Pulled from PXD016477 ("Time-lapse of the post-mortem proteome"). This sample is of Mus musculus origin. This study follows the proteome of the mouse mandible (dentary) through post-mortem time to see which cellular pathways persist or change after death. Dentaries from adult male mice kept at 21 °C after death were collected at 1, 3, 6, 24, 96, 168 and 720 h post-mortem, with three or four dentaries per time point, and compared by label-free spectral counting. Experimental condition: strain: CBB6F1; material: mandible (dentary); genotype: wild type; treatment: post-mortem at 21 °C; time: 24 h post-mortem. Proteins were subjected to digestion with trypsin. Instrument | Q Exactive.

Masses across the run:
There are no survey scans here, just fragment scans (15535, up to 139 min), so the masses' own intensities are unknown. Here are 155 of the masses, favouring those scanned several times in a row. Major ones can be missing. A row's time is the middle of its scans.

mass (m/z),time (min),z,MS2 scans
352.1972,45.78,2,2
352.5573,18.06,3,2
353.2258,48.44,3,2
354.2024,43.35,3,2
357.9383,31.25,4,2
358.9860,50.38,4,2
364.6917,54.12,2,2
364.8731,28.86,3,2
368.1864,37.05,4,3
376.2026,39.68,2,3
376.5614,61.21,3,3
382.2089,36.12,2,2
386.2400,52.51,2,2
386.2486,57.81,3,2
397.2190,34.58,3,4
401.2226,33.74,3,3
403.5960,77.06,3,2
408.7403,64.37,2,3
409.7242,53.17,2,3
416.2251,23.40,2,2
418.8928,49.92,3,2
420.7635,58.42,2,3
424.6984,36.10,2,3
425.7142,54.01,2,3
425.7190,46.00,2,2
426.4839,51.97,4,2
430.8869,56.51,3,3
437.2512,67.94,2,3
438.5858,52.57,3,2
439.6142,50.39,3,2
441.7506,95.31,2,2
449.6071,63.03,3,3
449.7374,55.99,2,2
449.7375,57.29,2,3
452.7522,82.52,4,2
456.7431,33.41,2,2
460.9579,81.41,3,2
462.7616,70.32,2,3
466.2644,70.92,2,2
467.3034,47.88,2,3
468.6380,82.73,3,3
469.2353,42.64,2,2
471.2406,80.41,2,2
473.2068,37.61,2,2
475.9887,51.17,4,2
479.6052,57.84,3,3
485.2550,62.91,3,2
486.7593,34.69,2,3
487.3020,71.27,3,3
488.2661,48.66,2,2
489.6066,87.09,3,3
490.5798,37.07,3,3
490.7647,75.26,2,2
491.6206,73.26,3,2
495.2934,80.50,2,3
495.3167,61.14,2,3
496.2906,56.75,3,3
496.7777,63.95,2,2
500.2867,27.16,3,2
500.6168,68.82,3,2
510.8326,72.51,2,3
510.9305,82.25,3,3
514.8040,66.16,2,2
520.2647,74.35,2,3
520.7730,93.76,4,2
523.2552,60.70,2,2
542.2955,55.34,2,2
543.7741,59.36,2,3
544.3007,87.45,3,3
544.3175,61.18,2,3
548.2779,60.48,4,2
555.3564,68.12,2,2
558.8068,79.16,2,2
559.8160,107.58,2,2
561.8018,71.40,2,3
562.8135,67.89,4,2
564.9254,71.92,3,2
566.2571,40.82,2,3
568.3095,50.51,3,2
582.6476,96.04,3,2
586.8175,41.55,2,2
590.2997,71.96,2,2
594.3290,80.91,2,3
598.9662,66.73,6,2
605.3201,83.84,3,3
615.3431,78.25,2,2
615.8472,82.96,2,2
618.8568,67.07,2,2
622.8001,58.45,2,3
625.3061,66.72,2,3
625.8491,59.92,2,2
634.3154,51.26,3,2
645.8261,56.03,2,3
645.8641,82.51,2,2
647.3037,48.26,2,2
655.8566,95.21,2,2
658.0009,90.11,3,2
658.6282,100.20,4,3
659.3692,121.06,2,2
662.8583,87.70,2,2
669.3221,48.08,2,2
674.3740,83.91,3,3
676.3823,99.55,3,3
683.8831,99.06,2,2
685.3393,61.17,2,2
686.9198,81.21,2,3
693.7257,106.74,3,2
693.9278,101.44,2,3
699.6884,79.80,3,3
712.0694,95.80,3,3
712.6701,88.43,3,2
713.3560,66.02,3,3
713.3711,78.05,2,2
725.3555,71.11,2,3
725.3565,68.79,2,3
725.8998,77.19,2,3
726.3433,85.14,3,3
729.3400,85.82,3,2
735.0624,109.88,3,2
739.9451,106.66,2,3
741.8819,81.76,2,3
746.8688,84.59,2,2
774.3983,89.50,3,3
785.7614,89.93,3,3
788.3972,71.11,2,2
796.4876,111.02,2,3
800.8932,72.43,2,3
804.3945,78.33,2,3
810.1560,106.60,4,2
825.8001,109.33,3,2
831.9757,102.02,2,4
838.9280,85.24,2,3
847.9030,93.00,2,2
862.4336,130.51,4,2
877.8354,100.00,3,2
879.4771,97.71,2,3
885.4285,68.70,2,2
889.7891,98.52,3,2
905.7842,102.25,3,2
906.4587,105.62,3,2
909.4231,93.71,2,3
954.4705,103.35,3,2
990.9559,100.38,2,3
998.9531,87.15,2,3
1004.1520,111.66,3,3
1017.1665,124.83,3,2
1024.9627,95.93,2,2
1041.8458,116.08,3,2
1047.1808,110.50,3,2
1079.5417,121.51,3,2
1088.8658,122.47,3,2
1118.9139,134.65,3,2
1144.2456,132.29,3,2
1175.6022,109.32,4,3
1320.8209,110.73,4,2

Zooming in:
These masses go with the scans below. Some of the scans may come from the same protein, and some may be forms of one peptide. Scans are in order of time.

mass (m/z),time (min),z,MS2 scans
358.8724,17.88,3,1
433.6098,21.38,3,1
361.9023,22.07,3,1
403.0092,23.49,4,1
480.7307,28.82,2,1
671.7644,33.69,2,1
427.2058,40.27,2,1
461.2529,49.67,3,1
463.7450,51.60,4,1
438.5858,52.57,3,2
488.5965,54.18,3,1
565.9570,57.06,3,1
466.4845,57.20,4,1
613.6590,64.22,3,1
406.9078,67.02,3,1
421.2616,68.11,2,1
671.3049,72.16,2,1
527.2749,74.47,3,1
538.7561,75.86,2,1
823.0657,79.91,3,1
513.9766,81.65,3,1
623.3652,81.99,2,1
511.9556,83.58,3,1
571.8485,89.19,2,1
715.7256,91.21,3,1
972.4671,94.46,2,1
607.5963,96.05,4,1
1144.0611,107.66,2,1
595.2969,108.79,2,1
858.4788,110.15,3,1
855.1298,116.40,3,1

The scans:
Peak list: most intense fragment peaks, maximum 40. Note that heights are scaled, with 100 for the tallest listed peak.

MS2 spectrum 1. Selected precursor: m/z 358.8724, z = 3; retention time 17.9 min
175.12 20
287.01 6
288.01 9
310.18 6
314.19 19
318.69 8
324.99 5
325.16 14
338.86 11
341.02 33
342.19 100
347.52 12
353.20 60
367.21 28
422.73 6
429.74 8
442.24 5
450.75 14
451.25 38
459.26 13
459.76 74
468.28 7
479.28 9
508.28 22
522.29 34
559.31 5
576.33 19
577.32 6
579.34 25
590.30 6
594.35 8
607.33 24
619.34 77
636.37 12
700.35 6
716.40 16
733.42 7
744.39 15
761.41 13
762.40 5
Peak labels:
mz,ion
175.12,y1 +R
468.28,y3 +HR
636.37,y5 +PA
318.69,y5++
733.42,y6 +P
367.21,y6++
459.76,y8++ +GQ
342.19,b3 +RGQ
607.33,b6 +PPA
744.39,b7 +H
450.75,b8++ +R
451.25,y3-NH3
522.29,y4-NH3
619.34,y5-NH3
310.18,y5-NH3++
422.73,y7-NH3++
325.16,b3-NH3
590.30,b6-NH3
442.24,b8-NH3++
314.19,a3
579.34,a6
353.20,parent-NH3+++
Proposed peptide: RGQPPAHRR
Probability correct: 99%
From: Secreted phosphoprotein 24 (Spp2, Q8K1I3)

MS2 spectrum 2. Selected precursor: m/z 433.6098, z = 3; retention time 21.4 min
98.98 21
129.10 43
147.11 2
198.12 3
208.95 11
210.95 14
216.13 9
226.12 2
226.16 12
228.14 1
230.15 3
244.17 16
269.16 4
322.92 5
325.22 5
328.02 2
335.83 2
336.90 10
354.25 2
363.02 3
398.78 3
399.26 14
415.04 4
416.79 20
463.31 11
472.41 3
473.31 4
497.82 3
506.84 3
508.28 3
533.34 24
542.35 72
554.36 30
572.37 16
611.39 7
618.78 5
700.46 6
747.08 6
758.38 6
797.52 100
Peak labels:
mz,ion
147.11,y1 +K
244.17,y2 +P
473.31,y4 +TK
572.37,y5 +V
700.46,y6 +K
797.52,y7 +P
399.26,y7++
463.31,y8++ +K
506.84,y9++ +S
542.35,y10++ +A
216.13,b2 +SK
129.10,y1-H2O
226.16,y2-H2O
354.25,y3-H2O
554.36,y5-H2O
497.82,y9-H2O++
533.34,y10-H2O++
198.12,b2-H2O
269.16,b3-H2O
230.15,internal TK
325.22,internal PKV
Proposed peptide: SKASKPKVTKPK
Probability correct: 99%
From: Histone H1.5 (H1-5, P43276)

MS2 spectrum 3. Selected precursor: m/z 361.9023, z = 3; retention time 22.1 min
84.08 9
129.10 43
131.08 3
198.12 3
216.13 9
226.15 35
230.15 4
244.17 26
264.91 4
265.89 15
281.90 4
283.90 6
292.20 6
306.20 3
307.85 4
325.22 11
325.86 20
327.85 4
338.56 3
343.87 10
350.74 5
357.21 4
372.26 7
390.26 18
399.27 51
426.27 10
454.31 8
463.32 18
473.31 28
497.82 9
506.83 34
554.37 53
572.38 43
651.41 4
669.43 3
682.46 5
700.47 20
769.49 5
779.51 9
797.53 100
Compared with scan 2, this peptide measures about 215.12 Da lighter. Shared peaks include that scan's y2, y4, y5, y6, y7, y7++, y8++ and y9++.
Peak labels:
mz,ion
244.17,y2 +PK
372.26,y3 +K
473.31,y4 +T
572.38,y5 +V
700.47,y6 +K
350.74,y6++
797.53,y7 +P
399.27,y7++
463.32,y8++ +K
506.83,y9++ +S
306.20,b6++
129.10,y1-H2O
226.15,y2-H2O
554.37,y5-H2O
682.46,y6-H2O
779.51,y7-H2O
390.26,y7-H2O++
454.31,y8-H2O++
497.82,y9-H2O++
131.08,a2
198.12,internal SK-H2O
216.13,internal SK
230.15,internal TK
325.22,internal PKV
426.27,internal PKVT
651.41,internal PKVTKP
84.08,K-NH3 immonium
Proposed peptide: ASKPKVTKPK
Probability correct: 99%
From: Histone H1.5 (H1-5, P43276)

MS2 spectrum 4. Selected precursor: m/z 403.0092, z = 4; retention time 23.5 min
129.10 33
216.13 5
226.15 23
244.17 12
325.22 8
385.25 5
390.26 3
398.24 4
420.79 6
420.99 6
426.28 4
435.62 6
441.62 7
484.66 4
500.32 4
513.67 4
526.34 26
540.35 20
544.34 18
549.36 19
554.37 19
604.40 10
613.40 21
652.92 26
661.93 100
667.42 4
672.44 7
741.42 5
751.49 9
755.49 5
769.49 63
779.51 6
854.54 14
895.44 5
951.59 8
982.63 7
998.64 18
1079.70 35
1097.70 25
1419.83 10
Relative to scan 3, the neutral mass is about 525.32 Da heavier. The peaks in common include scan 3's y2. Moved by the same mass, divided by the ion's charge: that scan's y4 to 998.64 (y9 here), y5 to 1097.70 (y10 here), y6++ to 613.40 (y11++ here), y7++ to 661.93 (y12++ here).
Peak labels:
mz,ion
244.17,y2 +PK
544.34,y5 +TAK
672.44,y6 +K
769.49,y7 +P
385.25,y7++
998.64,y9 +TK
1097.70,y10 +V
549.36,y10++
613.40,y11++ +K
661.93,y12++ +P
441.62,y12+++
129.10,y1-H2O
226.15,y2-H2O
426.28,y4-NH3
526.34,y5-H2O
751.49,y7-H2O
1079.70,y10-H2O
540.35,y10-H2O++
604.40,y11-H2O++
652.92,y12-H2O++
216.13,internal SK
325.22,internal PKV
398.24,internal PKTA
554.37,internal PKVTK
Proposed peptide: ASKPKVTKPKTAKPK
Probability correct: 99%
From: Histone H1.5 (H1-5, P43276)

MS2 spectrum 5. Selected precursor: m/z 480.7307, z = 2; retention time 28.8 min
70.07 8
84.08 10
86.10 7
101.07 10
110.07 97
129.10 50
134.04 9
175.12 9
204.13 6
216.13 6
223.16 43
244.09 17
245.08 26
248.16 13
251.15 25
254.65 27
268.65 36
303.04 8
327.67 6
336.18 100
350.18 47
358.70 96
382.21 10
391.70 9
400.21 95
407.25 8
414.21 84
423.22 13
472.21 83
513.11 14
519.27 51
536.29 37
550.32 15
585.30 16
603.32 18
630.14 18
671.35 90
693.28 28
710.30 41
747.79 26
Peak labels:
mz,ion
134.04,y1 +D
710.30,y5
251.15,b2 +HL
407.25,b3 +R
536.29,b4 +E
268.65,b4++
350.18,b5++ +Y
414.21,b6++ +Q
244.09,y2-H2O
245.08,y2-NH3
693.28,y5-NH3
519.27,b4-NH3
223.16,a2
472.21,parent-NH3++
86.10,L/I immonium
101.07,Q immonium
110.07,H immonium
Proposed peptide: HLREYQD
Probability correct: 90%
From: Vimentin (Vim, P20152) (or a close relative)

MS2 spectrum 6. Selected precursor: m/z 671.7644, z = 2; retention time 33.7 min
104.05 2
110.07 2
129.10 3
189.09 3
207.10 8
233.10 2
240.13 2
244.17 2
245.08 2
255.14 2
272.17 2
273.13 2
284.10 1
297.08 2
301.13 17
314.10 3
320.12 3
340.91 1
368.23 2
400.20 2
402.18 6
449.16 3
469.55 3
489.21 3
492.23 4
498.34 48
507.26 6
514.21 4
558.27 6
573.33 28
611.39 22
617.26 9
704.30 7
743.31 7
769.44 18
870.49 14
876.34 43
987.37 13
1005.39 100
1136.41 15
Peak labels:
mz,ion
207.10,y2 +TS
301.13,b2 +YH
402.18,b3 +T
489.21,b4 +S
617.26,b5 +Q
704.30,b6 +S
876.34,b8 +GD
1005.39,b9 +E
189.09,y2-H2O
320.12,y3-H2O
743.31,b7-H2O
987.37,b9-H2O
273.13,a2
233.10,internal MT
245.08,internal DE
104.05,M immonium
110.07,H immonium
Proposed peptide: YHTSQSGDEMTS
Probability correct: 99%
From: Heat shock protein HSP 90-beta (Hsp90ab1, P11499)

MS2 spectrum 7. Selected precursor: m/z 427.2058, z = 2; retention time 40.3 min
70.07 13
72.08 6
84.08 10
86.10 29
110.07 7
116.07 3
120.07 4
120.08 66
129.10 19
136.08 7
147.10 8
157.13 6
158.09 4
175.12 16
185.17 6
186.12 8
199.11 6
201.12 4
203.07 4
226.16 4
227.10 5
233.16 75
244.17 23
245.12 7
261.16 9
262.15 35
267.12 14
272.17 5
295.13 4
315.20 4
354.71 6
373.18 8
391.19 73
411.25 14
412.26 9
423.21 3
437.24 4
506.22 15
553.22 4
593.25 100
Peak labels:
mz,ion
175.12,y1 +R
262.15,y2 +S
391.19,y3 +E
506.22,y4 +D
593.25,y5 +S
261.16,b2 +FL
158.09,y1-NH3
245.12,y2-NH3
373.18,y3-H2O
233.16,a2
201.12,internal LS
203.07,internal SD
86.10,L/I immonium
120.08,F immonium
Proposed peptide: FLSDESR
Probability correct: 99%
From: Secreted phosphoprotein 24 (Spp2, Q8K1I3) (or a close relative)

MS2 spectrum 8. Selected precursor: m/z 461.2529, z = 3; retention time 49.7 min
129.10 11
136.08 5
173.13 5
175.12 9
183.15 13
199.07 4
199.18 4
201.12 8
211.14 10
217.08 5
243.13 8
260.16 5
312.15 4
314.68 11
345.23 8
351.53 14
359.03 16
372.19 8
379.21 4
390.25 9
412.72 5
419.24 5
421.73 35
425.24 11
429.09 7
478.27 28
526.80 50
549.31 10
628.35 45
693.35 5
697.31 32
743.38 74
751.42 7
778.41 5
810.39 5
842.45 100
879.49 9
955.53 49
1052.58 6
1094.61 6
Peak labels:
mz,ion
175.12,y1 +R
390.25,y3 +SK
628.35,y5 +TH
314.68,y5++
743.38,y6 +D
372.19,y6++
842.45,y7 +V
421.73,y7++
955.53,y8 +L
478.27,y8++
1052.58,y9 +P
526.80,y9++
351.53,y9+++
217.08,b2 +ES
412.72,y7-H2O++
199.07,b2-H2O
312.15,b3-H2O
173.13,internal SL-CO
183.15,internal LP-CO
201.12,internal SL
211.14,internal LP
425.24,internal PLVD
Proposed peptide: ESLPLVDTHSKR
Probability correct: 99%
From: Vimentin (Vim, P20152)

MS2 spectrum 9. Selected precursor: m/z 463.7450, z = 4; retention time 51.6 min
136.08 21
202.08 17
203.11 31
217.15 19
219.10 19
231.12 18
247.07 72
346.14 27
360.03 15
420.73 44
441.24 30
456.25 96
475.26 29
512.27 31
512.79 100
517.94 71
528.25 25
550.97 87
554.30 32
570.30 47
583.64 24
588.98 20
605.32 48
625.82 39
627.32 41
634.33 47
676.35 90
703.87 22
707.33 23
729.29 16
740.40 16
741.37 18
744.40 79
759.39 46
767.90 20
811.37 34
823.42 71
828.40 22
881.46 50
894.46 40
Peak labels:
mz,ion
420.73,y6++
456.25,y7++ +A
512.79,y8++ +I
570.30,y9++ +D
634.33,y10++ +Q
475.26,y11+++ +R
517.94,y12+++ +Q
550.97,y13+++ +V
588.98,y14+++ +N
202.08,b2 +SN
828.40,b7
605.32,y4-NH3
676.35,y5-NH3
823.42,y6-NH3
894.46,y7-NH3
625.82,y10-NH3++
703.87,y11-NH3++
767.90,y12-NH3++
811.37,b7-NH3
528.25,internal QRQD
136.08,Y immonium
Proposed peptide: SNVQRQDIAFAYQRR
Probability correct: 99%
From: Annexin A2 (Anxa2, P07356)

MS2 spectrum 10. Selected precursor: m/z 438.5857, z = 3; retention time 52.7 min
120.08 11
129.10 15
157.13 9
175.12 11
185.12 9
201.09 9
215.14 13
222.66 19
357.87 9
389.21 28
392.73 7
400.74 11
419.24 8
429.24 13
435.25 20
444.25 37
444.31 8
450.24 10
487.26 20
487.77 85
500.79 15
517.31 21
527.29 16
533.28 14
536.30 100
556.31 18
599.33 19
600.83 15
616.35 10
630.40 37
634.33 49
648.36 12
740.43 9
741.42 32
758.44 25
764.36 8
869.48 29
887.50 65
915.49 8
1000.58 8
Peak labels:
mz,ion
389.21,y4
517.31,y5 +K
630.40,y6 +L
758.44,y7 +Q
887.50,y8 +E
444.25,y8++
1000.58,y9 +L
500.79,y9++
600.83,y11++ +AE
129.10,y1-H2O
741.42,y7-NH3
869.48,y8-H2O
435.25,y8-H2O++
556.31,y10-H2O++
157.13,a2
201.09,internal AE
Proposed peptide: LAELEQLKGQGK
Probability correct: 99%
From: Vimentin (Vim, P20152)

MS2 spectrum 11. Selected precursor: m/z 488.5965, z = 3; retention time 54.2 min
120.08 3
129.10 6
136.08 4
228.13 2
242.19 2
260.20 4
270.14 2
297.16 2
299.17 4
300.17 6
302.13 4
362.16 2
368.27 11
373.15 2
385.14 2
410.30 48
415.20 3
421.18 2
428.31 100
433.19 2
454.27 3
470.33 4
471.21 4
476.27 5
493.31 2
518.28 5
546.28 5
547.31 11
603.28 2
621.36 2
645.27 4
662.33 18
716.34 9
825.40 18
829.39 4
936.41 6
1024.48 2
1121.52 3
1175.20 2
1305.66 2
Peak labels:
mz,ion
260.20,y2 +LK
476.27,y4 +SE
547.31,y5 +A
662.33,y6 +D
825.40,y7 +Y
242.19,b2 +LK
603.28,y11-NH3++
493.31,b5-H2O
621.36,b6-H2O
297.16,internal PAQ
136.08,Y immonium
Proposed peptide: LKTPAQYDASELK
Probability correct: 99%
From: Annexin A2 (Anxa2, P07356)

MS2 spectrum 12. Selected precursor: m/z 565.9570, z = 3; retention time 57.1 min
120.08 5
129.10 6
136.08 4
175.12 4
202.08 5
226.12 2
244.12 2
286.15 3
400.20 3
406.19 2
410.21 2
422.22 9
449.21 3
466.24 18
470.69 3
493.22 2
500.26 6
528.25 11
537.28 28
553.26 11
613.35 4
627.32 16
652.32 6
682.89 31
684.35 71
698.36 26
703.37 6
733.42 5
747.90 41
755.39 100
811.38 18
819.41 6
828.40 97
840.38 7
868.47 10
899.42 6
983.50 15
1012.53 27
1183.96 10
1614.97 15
Peak labels:
mz,ion
175.12,y1 +R
466.24,y3 +YQ
537.28,y4 +A
684.35,y5 +F
755.39,y6 +A
868.47,y7 +I
983.50,y8 +D
698.36,y11++ +QRQ
747.90,y12++ +V
202.08,b2 +SN
828.40,b7
1012.53,b9 +IA
286.15,y2-NH3
449.21,y3-NH3
811.38,b7-NH3
406.19,b7-NH3++
400.20,internal RQD
528.25,internal QRQD
120.08,F immonium
136.08,Y immonium
Proposed peptide: SNVQRQDIAFAYQR
Probability correct: 99%
From: Annexin A2 (Anxa2, P07356)

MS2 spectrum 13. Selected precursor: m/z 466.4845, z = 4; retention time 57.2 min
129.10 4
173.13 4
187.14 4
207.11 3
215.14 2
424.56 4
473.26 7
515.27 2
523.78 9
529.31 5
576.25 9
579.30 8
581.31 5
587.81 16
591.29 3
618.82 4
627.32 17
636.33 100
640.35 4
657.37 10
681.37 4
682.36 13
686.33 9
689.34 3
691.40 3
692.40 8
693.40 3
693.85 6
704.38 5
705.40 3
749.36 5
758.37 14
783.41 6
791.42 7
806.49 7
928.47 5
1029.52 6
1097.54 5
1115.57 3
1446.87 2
Peak labels:
mz,ion
473.26,y7++
523.78,y8++ +T
587.81,y9++ +Q
636.33,y10++ +P
424.56,y10+++
693.85,y11++ +D
758.37,y12++ +E
704.38,y5-NH3
791.42,y6-NH3
928.47,y7-NH3
1029.52,y8-NH3
515.27,y8-NH3++
579.30,y9-NH3++
627.32,y10-H2O++
749.36,y12-H2O++
207.11,a2
Proposed peptide: FSLEDPQTHSNRIYR
Probability correct: 90%
From: Heat shock protein HSP 90-beta (Hsp90ab1, P11499)

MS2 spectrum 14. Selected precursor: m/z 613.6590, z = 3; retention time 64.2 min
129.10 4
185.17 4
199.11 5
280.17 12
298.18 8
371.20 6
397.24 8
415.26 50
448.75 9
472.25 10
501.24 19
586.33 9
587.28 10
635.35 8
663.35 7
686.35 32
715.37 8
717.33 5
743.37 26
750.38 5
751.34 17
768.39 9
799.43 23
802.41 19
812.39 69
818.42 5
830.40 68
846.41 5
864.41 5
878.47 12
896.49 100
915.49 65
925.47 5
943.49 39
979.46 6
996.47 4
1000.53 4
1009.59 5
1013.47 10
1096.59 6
Peak labels:
mz,ion
371.20,y3 +HSK
472.25,y4 +T
587.28,y5 +D
686.35,y6 +V
799.43,y7 +L
896.49,y8 +P
448.75,y8++
1096.59,y10 +SL
501.24,b4
743.37,b6 +LE
830.40,b7 +S
943.49,b8 +L
129.10,y1-H2O
878.47,y8-H2O
812.39,b7-H2O
925.47,b8-H2O
715.37,a6
802.41,a7
915.49,a8
280.17,internal SLP-H2O
298.18,internal SLP
Proposed peptide: RETNLESLPLVDTHSK
Probability correct: 99%
From: Vimentin (Vim, P20152)

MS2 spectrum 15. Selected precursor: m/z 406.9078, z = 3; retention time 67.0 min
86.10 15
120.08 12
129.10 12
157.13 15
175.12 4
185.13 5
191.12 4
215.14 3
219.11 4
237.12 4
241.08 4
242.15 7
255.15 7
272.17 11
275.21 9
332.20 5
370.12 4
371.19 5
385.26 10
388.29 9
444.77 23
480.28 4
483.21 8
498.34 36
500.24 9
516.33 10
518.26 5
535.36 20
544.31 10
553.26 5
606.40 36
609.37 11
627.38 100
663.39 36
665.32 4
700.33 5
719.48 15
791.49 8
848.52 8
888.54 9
Peak labels:
mz,ion
275.21,y2 +KK
388.29,y3 +L
535.36,y4 +F
606.40,y5 +A
719.48,y6 +I
848.52,y7 +E
242.15,b2 +LQ
371.19,b3 +E
500.24,b4 +E
129.10,y1-H2O
480.28,y8-H2O++
544.31,y9-H2O++
483.21,b4-NH3
332.20,internal IAF
86.10,L/I immonium
120.08,F immonium
Proposed peptide: LQEEIAFLKK
Probability correct: 99%
From: Vimentin (Vim, P20152)

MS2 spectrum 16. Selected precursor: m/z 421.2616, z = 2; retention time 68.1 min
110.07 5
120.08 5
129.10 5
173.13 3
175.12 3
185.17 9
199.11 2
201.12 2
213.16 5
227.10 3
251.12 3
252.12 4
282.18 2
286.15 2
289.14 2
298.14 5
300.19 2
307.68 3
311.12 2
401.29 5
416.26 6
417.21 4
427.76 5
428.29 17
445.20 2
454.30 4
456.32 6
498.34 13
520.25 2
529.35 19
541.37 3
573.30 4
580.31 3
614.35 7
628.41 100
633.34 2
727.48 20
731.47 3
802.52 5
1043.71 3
Peak labels:
mz,ion
428.29,y4
541.37,y5 +L
628.41,y6 +S
727.48,y7 +V
129.10,y1-H2O
173.13,internal SL-CO
201.12,internal SL
282.18,internal LPA
300.19,internal VSL
Proposed peptide: GGVSLPALK
Probability correct: 60%
From: Histone H1.5 (H1-5, P43276), if the peptide is right

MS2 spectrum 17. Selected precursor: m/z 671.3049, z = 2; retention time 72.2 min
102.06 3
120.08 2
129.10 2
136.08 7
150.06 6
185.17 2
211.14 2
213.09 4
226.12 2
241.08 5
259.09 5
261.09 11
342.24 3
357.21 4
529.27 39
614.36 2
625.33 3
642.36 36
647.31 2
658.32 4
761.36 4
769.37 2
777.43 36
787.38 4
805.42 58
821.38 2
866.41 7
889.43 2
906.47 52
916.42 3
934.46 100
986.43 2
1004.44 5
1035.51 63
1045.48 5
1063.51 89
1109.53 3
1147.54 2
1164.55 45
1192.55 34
Peak labels:
mz,ion
150.06,y1 +M
529.27,b5
642.36,b6 +L
805.42,b7 +Y
934.46,b8 +E
1063.51,b9 +E
1192.55,b10 +E
261.09,y2-H2O
625.33,b6-NH3
614.36,a6
777.43,a7
906.47,a8
1035.51,a9
1164.55,a10
241.08,internal EE-H2O
259.09,internal EE
102.06,E immonium
136.08,Y immonium
Proposed peptide: SRLGDLYEEEM
Probability correct: 99%
From: Vimentin (Vim, P20152)

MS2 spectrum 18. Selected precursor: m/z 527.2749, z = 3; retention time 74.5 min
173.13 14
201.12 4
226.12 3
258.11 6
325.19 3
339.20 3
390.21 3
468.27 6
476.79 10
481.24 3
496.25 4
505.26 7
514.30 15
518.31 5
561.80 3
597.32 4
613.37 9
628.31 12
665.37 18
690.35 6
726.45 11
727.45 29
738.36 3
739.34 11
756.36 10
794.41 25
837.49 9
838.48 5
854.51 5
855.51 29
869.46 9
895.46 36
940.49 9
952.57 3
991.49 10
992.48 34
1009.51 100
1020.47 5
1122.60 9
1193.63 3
Peak labels:
mz,ion
390.21,y3 +NTR
518.31,y4 +K
665.37,y5 +F
794.41,y6 +E
895.46,y7 +T
1009.51,y8 +N
505.26,y8++
1122.60,y9 +I
561.80,y9++
1193.63,y10 +A
597.32,y10++
690.35,y12++ +AD
201.12,b2 +SL
991.49,y8-H2O
992.48,y8-NH3
496.25,y8-H2O++
173.13,a2
258.11,internal ADA
Proposed peptide: SLADAINTEFKNTR
Probability correct: 99%
From: Vimentin (Vim, P20152)

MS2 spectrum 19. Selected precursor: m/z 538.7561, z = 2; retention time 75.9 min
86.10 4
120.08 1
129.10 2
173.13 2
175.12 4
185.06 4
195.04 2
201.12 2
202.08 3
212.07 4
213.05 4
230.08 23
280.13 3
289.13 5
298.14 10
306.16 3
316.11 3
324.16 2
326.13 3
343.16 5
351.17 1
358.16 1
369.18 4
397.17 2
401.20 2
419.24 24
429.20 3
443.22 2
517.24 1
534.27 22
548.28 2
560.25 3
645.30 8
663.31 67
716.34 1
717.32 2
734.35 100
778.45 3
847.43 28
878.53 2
Peak labels:
mz,ion
175.12,y1 +R
306.16,y2 +M
419.24,y3 +I
534.27,y4 +D
663.31,y5 +E
734.35,y6 +A
847.43,y7 +L
230.08,b2 +DN
343.16,b3 +L
289.13,y2-NH3
517.24,y4-NH3
645.30,y5-H2O
716.34,y6-H2O
717.32,y6-NH3
212.07,b2-H2O
213.05,b2-NH3
326.13,b3-NH3
397.17,b4-NH3
202.08,a2
316.11,internal AED
358.16,internal EDI
429.20,internal LAED
86.10,L/I immonium
Proposed peptide: DNLAEDIMR
Probability correct: 99%
From: Vimentin (Vim, P20152)

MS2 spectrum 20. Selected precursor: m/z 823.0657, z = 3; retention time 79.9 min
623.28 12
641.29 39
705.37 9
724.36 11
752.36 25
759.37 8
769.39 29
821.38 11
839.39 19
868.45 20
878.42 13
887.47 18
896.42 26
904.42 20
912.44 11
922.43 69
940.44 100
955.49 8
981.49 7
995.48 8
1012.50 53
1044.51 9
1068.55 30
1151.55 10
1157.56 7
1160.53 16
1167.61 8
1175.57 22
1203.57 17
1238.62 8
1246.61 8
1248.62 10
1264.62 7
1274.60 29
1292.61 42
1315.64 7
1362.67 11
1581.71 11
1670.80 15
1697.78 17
Peak labels:
mz,ion
641.29,y5
769.39,y6 +K
955.49,y8 +SV
1012.50,y9 +G
1175.57,y10 +Y
1246.61,y11 +A
752.36,b7
839.39,b8 +S
940.44,b9 +T
1292.61,b13
1151.55,b22++
623.28,y5-H2O
995.48,y9-NH3
1157.56,y10-H2O
1315.64,y12-H2O
821.38,b8-H2O
922.43,b9-H2O
1203.57,b12-H2O
1274.60,b13-H2O
1581.71,b16-H2O
724.36,a7
912.44,a9
1264.62,a13
Proposed peptide: LSLEGDHSTPPSAYGSVKPYTNF
Probability correct: 99%
From: Annexin A2 (Anxa2, P07356)

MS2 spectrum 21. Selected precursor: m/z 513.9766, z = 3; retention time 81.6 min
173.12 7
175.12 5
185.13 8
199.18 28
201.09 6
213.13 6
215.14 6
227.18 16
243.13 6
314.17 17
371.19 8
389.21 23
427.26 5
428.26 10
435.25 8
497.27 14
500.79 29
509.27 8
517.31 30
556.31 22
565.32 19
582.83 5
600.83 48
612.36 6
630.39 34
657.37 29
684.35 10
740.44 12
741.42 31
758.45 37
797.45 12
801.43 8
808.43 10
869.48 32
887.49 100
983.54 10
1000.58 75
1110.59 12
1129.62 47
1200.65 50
Compared with scan 10, this peptide measures about 226.17 Da heavier. Recurring here: scan 10's y4, y5, y6, y7, y8, y9, y9++ and y11++.
Peak labels:
mz,ion
389.21,y4
517.31,y5 +K
630.39,y6 +L
758.45,y7 +Q
887.49,y8 +E
1000.58,y9 +L
500.79,y9++
1129.62,y10 +E
565.32,y10++
1200.65,y11 +A
600.83,y11++
657.37,y12++ +L
227.18,b2 +IL
741.42,y7-NH3
869.48,y8-H2O
435.25,y8-H2O++
556.31,y10-H2O++
199.18,a2
185.13,internal LA
201.09,internal AE
215.14,internal EL-CO
243.13,internal EL
314.17,internal LAE
371.19,internal LEQ
Proposed peptide: ILLAELEQLKGQGK
Probability correct: 99%
From: Vimentin (Vim, P20152)

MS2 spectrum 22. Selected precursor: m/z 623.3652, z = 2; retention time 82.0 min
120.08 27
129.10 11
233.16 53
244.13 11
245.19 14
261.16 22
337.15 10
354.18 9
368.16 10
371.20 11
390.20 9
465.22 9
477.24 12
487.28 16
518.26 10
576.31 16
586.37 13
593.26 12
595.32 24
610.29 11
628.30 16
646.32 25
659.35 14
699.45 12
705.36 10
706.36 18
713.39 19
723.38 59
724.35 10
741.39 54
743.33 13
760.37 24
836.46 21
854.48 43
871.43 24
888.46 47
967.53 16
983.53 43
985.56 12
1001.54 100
Peak labels:
mz,ion
245.19,y2 +LL
985.56,y8
261.16,b2 +FL
390.20,b3 +E
518.26,b4 +Q
646.32,b5 +Q
760.37,b6 +N
888.46,b7 +K
1001.54,b8 +I
628.30,b5-H2O
743.33,b6-NH3
871.43,b7-NH3
983.53,b8-H2O
233.16,a2
371.20,internal QNK
120.08,F immonium
Proposed peptide: FLEQQNKILL
Probability correct: 99%
From: Vimentin (Vim, P20152)

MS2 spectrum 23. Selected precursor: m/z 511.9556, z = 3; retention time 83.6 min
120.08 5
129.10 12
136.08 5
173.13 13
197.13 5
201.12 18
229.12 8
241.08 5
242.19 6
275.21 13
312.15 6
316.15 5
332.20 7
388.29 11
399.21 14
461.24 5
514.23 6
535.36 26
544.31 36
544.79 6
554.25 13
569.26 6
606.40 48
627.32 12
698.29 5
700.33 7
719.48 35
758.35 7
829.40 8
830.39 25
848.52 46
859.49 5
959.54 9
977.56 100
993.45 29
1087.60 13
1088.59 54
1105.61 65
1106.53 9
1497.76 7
Relative to scan 15, this peptide measures about 315.14 Da heavier. The peaks in common include that scan's y2, y3, y4, y5, y6 and y7.
Peak labels:
mz,ion
275.21,y2 +KK
388.29,y3 +L
535.36,y4 +F
606.40,y5 +A
719.48,y6 +I
848.52,y7 +E
977.56,y8 +E
229.12,b2 +VE
316.15,b3 +S
129.10,y1-H2O
1088.59,y9-NH3
544.31,y9-H2O++
201.12,a2
242.19,internal LK
332.20,internal IAF
461.24,internal EIAF
120.08,F immonium
Proposed peptide: VESLQEEIAFLKK
Probability correct: 99%
From: Vimentin (Vim, P20152)

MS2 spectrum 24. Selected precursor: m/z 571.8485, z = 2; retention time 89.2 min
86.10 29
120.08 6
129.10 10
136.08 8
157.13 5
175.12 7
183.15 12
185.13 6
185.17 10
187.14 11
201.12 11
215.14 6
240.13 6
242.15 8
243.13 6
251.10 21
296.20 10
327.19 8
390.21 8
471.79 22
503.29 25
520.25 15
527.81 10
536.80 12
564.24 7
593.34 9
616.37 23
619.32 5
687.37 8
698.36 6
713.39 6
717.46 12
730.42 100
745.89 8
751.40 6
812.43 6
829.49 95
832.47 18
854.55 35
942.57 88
Peak labels:
mz,ion
175.12,y1 +R
390.21,y3 +TN
503.29,y4 +L
616.37,y5 +I
730.42,y6 +N
829.49,y7 +V
942.57,y8 +I
471.79,y8++
201.12,b2 +VT
713.39,y6-NH3
296.20,b3-H2O
187.14,internal TI-CO
215.14,internal TI
86.10,L/I immonium
Proposed peptide: VTIVNILTNR
Probability correct: 99%
From: Annexin A2 (Anxa2, P07356)

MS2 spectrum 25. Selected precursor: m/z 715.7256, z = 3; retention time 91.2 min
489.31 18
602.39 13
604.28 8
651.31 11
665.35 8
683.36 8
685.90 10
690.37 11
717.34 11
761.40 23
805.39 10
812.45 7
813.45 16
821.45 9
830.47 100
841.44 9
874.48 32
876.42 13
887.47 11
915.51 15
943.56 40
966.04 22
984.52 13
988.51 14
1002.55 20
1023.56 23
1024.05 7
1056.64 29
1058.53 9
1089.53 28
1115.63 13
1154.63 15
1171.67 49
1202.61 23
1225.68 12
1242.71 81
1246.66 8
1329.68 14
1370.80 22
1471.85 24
Peak labels:
mz,ion
489.31,y5
602.39,y6 +L
830.47,y8 +NN
943.56,y9 +I
1056.64,y10 +L
1171.67,y11 +D
1242.71,y12 +A
1370.80,y13 +K
685.90,y13++
1471.85,y14 +T
915.51,y18++
966.04,y19++ +T
1023.56,y20++ +D
1089.53,b11
1202.61,b12 +L
812.45,y8-H2O
813.45,y8-NH3
1154.63,y11-NH3
1225.68,y12-NH3
821.45,y16-H2O++
Proposed peptide: VDTGIGMTKADLINNLGTIAK
Probability correct: 99%
From: Heat shock protein HSP 90-beta (Hsp90ab1, P11499) (or a close relative)

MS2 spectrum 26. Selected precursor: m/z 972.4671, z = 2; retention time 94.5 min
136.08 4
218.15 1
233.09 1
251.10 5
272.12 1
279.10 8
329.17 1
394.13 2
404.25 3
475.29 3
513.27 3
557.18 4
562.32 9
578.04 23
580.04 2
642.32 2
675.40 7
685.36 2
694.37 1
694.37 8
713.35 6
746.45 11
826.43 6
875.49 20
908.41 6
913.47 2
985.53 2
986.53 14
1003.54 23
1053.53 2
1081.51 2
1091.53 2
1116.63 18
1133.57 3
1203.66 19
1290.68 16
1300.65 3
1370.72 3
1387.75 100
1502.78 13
Peak labels:
mz,ion
218.15,y2 +AK
404.25,y4 +SV
475.29,y5 +A
562.32,y6 +S
675.40,y7 +L
746.45,y8 +A
875.49,y9 +E
1003.54,y10 +Q
1116.63,y11 +L
1203.66,y12 +S
1387.75,y14 +PS
694.37,y14++
1502.78,y15 +D
279.10,b2 +YD
557.18,b4 +YD
985.53,y10-H2O
986.53,y10-NH3
1370.72,y14-NH3
251.10,a2
272.12,internal PSS
394.13,internal DYD
513.27,internal PSSLQ
136.08,Y immonium
Proposed peptide: YDYDPSSLQEALSASVAK
Probability correct: 99%
From: Secreted phosphoprotein 24 (Spp2, Q8K1I3)

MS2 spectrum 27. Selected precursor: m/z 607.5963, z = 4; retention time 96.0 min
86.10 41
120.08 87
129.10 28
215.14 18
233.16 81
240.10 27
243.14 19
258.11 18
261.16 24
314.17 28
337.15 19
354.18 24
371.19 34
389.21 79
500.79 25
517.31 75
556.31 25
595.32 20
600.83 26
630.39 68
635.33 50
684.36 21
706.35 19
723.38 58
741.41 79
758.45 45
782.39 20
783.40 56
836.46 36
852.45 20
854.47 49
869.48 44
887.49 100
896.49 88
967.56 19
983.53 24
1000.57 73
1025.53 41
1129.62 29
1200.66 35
Against scan 21, the neutral mass is about 887.45 Da heavier. Shared peaks include that scan's y6, y7, y8, y9, y9++, y10, y11 and y11++.
Peak labels:
mz,ion
389.21,y4
517.31,y5 +K
630.39,y6 +L
758.45,y7 +Q
887.49,y8 +E
1000.57,y9 +L
500.79,y9++
1129.62,y10 +E
1200.66,y11 +A
600.83,y11++
261.16,b2 +FL
129.10,y1-H2O
869.48,y8-H2O
556.31,y10-H2O++
983.53,b8-H2O
233.16,a2
215.14,internal LE-CO
240.10,internal EQ-H2O
243.14,internal LE
258.11,internal EQ
314.17,internal LAE
371.19,internal LEQ
86.10,L/I immonium
120.08,F immonium
Proposed peptide: FLEQQNKILLAELEQLKGQGK
Probability correct: 90%
From: Vimentin (Vim, P20152)

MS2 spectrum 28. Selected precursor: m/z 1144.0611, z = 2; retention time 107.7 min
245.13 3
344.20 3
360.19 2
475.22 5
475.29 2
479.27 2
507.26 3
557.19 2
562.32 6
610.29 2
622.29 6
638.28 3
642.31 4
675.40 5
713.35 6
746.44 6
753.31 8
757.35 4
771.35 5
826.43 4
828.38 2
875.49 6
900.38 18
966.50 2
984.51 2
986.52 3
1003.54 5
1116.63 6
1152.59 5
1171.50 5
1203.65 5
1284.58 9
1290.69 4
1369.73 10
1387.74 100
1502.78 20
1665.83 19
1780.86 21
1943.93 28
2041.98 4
Against scan 26, the neutral mass is about 343.19 Da heavier. Shared peaks include scan 26's y7, y8, y9, y10, y11, y12, y14 and y15. Moved by the same mass: scan 26's b2 to 622.29 (b5 here), b4 to 900.38 (b7 here).
Peak labels:
mz,ion
475.29,y5
562.32,y6 +S
675.40,y7 +L
746.44,y8 +A
875.49,y9 +E
1003.54,y10 +Q
1116.63,y11 +L
1203.65,y12 +S
1290.69,y13 +S
1387.74,y14 +P
1502.78,y15 +D
1665.83,y16 +Y
1780.86,y17 +D
1943.93,y18 +Y
245.13,b2 +FP
344.20,b3 +V
507.26,b4 +Y
622.29,b5 +D
900.38,b7 +YD
1171.50,b10 +PSS
1284.58,b11 +L
986.52,y10-NH3
1369.73,y14-H2O
479.27,a4
360.19,internal PVY
475.22,internal PVYD
557.19,internal YDYD
638.28,internal PVYDY
642.31,internal PSSLQE
753.31,internal PVYDYD
Proposed peptide: FPVYDYDPSSLQEALSASVAK
Probability correct: 99%
From: Secreted phosphoprotein 24 (Spp2, Q8K1I3)

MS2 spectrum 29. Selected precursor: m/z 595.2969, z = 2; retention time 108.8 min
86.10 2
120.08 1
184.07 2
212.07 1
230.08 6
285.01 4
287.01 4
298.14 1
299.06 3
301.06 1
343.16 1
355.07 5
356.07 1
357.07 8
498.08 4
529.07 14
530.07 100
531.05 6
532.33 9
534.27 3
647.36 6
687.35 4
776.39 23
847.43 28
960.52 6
Relative to scan 19, this peptide measures about 113.08 Da heavier. Recurring here: that scan's b2 and b3. Shifted by that mass: scan 19's y3 to 532.33 (y4 here), y4 to 647.36 (y5 here), y5 to 776.39 (y6 here), y6 to 847.43 (y7 here), y7 to 960.52 (y8 here).
Peak labels:
mz,ion
532.33,y4
647.36,y5 +D
776.39,y6 +E
847.43,y7 +A
960.52,y8 +L
230.08,b2 +DN
343.16,b3 +L
212.07,b2-H2O
86.10,L/I immonium
Proposed peptide: DNLAEDIMRL
Probability correct: 99%
From: Vimentin (Vim, P20152)

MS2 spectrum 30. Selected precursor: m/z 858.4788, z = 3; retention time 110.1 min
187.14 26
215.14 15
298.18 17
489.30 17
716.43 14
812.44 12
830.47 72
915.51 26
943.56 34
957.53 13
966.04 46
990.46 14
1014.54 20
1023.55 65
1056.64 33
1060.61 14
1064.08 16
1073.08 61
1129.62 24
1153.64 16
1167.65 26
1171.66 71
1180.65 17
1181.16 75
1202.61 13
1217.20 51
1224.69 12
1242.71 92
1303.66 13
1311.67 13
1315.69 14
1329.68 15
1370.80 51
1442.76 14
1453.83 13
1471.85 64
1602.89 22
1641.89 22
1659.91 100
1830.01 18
Compared with scan 25, this peptide measures about 428.26 Da heavier. The peaks in common include scan 25's y10, y11, y12, y13, y14, y18++, y19++ and y20++.
Peak labels:
mz,ion
489.30,y5
716.43,y7 +NL
830.47,y8 +N
943.56,y9 +I
1056.64,y10 +L
1171.66,y11 +D
1242.71,y12 +A
1370.80,y13 +K
1471.85,y14 +T
1602.89,y15 +M
1659.91,y16 +G
1830.01,y18 +GI
915.51,y18++
966.04,y19++ +T
1023.55,y20++ +D
1073.08,y21++ +V
1129.62,y22++ +L
215.14,b2 +TL
1224.69,y12-H2O
1453.83,y14-H2O
1641.89,y16-H2O
957.53,y19-NH3++
1014.54,y20-H2O++
1064.08,y21-H2O++
298.18,b3-H2O
187.14,a2
Proposed peptide: TLTLVDTGIGMTKADLINNLGTIAK
Probability correct: 80%
Alternative assignments: TLTIVDTGIGMTKADLINNLGTIAK (15%)
From: Heat shock protein HSP 90-beta (Hsp90ab1, P11499) (or a close relative)

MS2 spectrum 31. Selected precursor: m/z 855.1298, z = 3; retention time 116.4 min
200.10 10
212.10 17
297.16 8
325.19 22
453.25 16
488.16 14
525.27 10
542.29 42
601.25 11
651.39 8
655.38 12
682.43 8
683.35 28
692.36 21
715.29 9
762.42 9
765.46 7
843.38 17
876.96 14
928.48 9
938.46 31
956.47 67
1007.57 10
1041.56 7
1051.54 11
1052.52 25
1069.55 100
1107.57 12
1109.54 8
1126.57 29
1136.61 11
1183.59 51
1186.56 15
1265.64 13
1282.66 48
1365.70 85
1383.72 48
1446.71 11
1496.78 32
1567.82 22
Peak labels:
mz,ion
542.29,y5
655.38,y6 +L
488.16,b4
601.25,b5 +L
715.29,b6 +N
843.38,b7 +K
956.47,b8 +L
1069.55,b9 +L
1126.57,b10 +G
1183.59,b11 +G
1282.66,b12 +V
1383.72,b13 +T
692.36,b13++
1567.82,b15 +IA
876.96,b17++ +QG
200.10,y2-H2O
525.27,y5-NH3
938.46,b8-H2O
1051.54,b9-H2O
1052.52,b9-NH3
1109.54,b10-NH3
1265.64,b12-NH3
1365.70,b13-H2O
683.35,b13-H2O++
1041.56,a9
212.10,internal PN
325.19,internal LPN
453.25,internal PNIQ
Proposed peptide: NDEELNKLLGGVTIAQGGVLPNIQA
Probability correct: 99%
From: Histone H2A type 2-B (H2ac21, Q64522) (or a close relative)

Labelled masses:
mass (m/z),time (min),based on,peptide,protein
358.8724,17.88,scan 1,RGQPPAHRR,Spp2
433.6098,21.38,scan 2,SKASKPKVTKPK,H1-5
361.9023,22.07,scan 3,ASKPKVTKPK,H1-5
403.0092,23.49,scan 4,ASKPKVTKPKTAKPK,H1-5
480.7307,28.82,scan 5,HLREYQD,Vim (or a close relative)
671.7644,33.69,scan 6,YHTSQSGDEMTS,Hsp90ab1
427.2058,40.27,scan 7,FLSDESR,Spp2 (or a close relative)
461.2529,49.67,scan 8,ESLPLVDTHSKR,Vim
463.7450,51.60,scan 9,SNVQRQDIAFAYQRR,Anxa2
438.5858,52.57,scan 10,LAELEQLKGQGK,Vim
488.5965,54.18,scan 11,LKTPAQYDASELK,Anxa2
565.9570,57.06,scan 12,SNVQRQDIAFAYQR,Anxa2
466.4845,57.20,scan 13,FSLEDPQTHSNRIYR,Hsp90ab1
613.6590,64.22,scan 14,RETNLESLPLVDTHSK,Vim
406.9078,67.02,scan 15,LQEEIAFLKK,Vim
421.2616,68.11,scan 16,GGVSLPALK (uncertain),"H1-5, if the peptide is right"
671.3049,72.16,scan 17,SRLGDLYEEEM,Vim
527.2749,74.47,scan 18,SLADAINTEFKNTR,Vim
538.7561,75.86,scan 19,DNLAEDIMR,Vim
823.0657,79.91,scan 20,LSLEGDHSTPPSAYGSVKPYTNF,Anxa2
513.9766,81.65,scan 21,ILLAELEQLKGQGK,Vim
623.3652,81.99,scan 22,FLEQQNKILL,Vim
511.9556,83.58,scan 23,VESLQEEIAFLKK,Vim
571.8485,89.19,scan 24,VTIVNILTNR,Anxa2
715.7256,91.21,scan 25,VDTGIGMTKADLINNLGTIAK,Hsp90ab1 (or a close relative)
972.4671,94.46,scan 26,YDYDPSSLQEALSASVAK,Spp2
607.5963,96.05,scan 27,FLEQQNKILLAELEQLKGQGK,Vim
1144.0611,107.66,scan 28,FPVYDYDPSSLQEALSASVAK,Spp2
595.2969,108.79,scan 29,DNLAEDIMRL,Vim
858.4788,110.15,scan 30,TLTLVDTGIGMTKADLINNLGTIAK (I or L uncertain),Hsp90ab1 (or a close relative)
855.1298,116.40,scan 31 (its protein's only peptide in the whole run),NDEELNKLLGGVTIAQGGVLPNIQA,H2ac21 (or a close relative) (rests on one peptide)

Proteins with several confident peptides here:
- Scans 1, 7, 26 and 28: 4 peptides of Secreted phosphoprotein 24 (Spp2, Q8K1I3). These scans cover residues 24-44, 160-166 and 180-188 of its 203 residues. 1 of the peptides could also come from a close relative.
- Scans 2, 3 and 4: 3 peptides of Histone H1.5 (H1-5, P43276). These scans cover residues 195-211 of its 223 residues. Scan 16 may belong here too.
- Scans 5, 8, 10, 14, 15, 17, 18, 19, 21, 22, 23, 27 and 29: 13 peptides of Vimentin (Vim, P20152). These scans cover residues 87-100, 123-154, 176-185, 224-236, 379-385 and 424-440 of its 466 residues. 1 of the peptides could also come from a close relative.
- Scans 6, 13, 25 and 30: 4 peptides of Heat shock protein HSP 90-beta (Hsp90ab1, P11499). These scans cover residues 83-107, 457-468 and 668-682 of its 724 residues. 2 of the peptides could also come from a close relative.
- Scans 9, 11, 12, 20 and 24: 5 peptides of Annexin A2 (Anxa2, P07356). These scans cover residues 11-33, 54-78 and 103-115 of its 339 residues.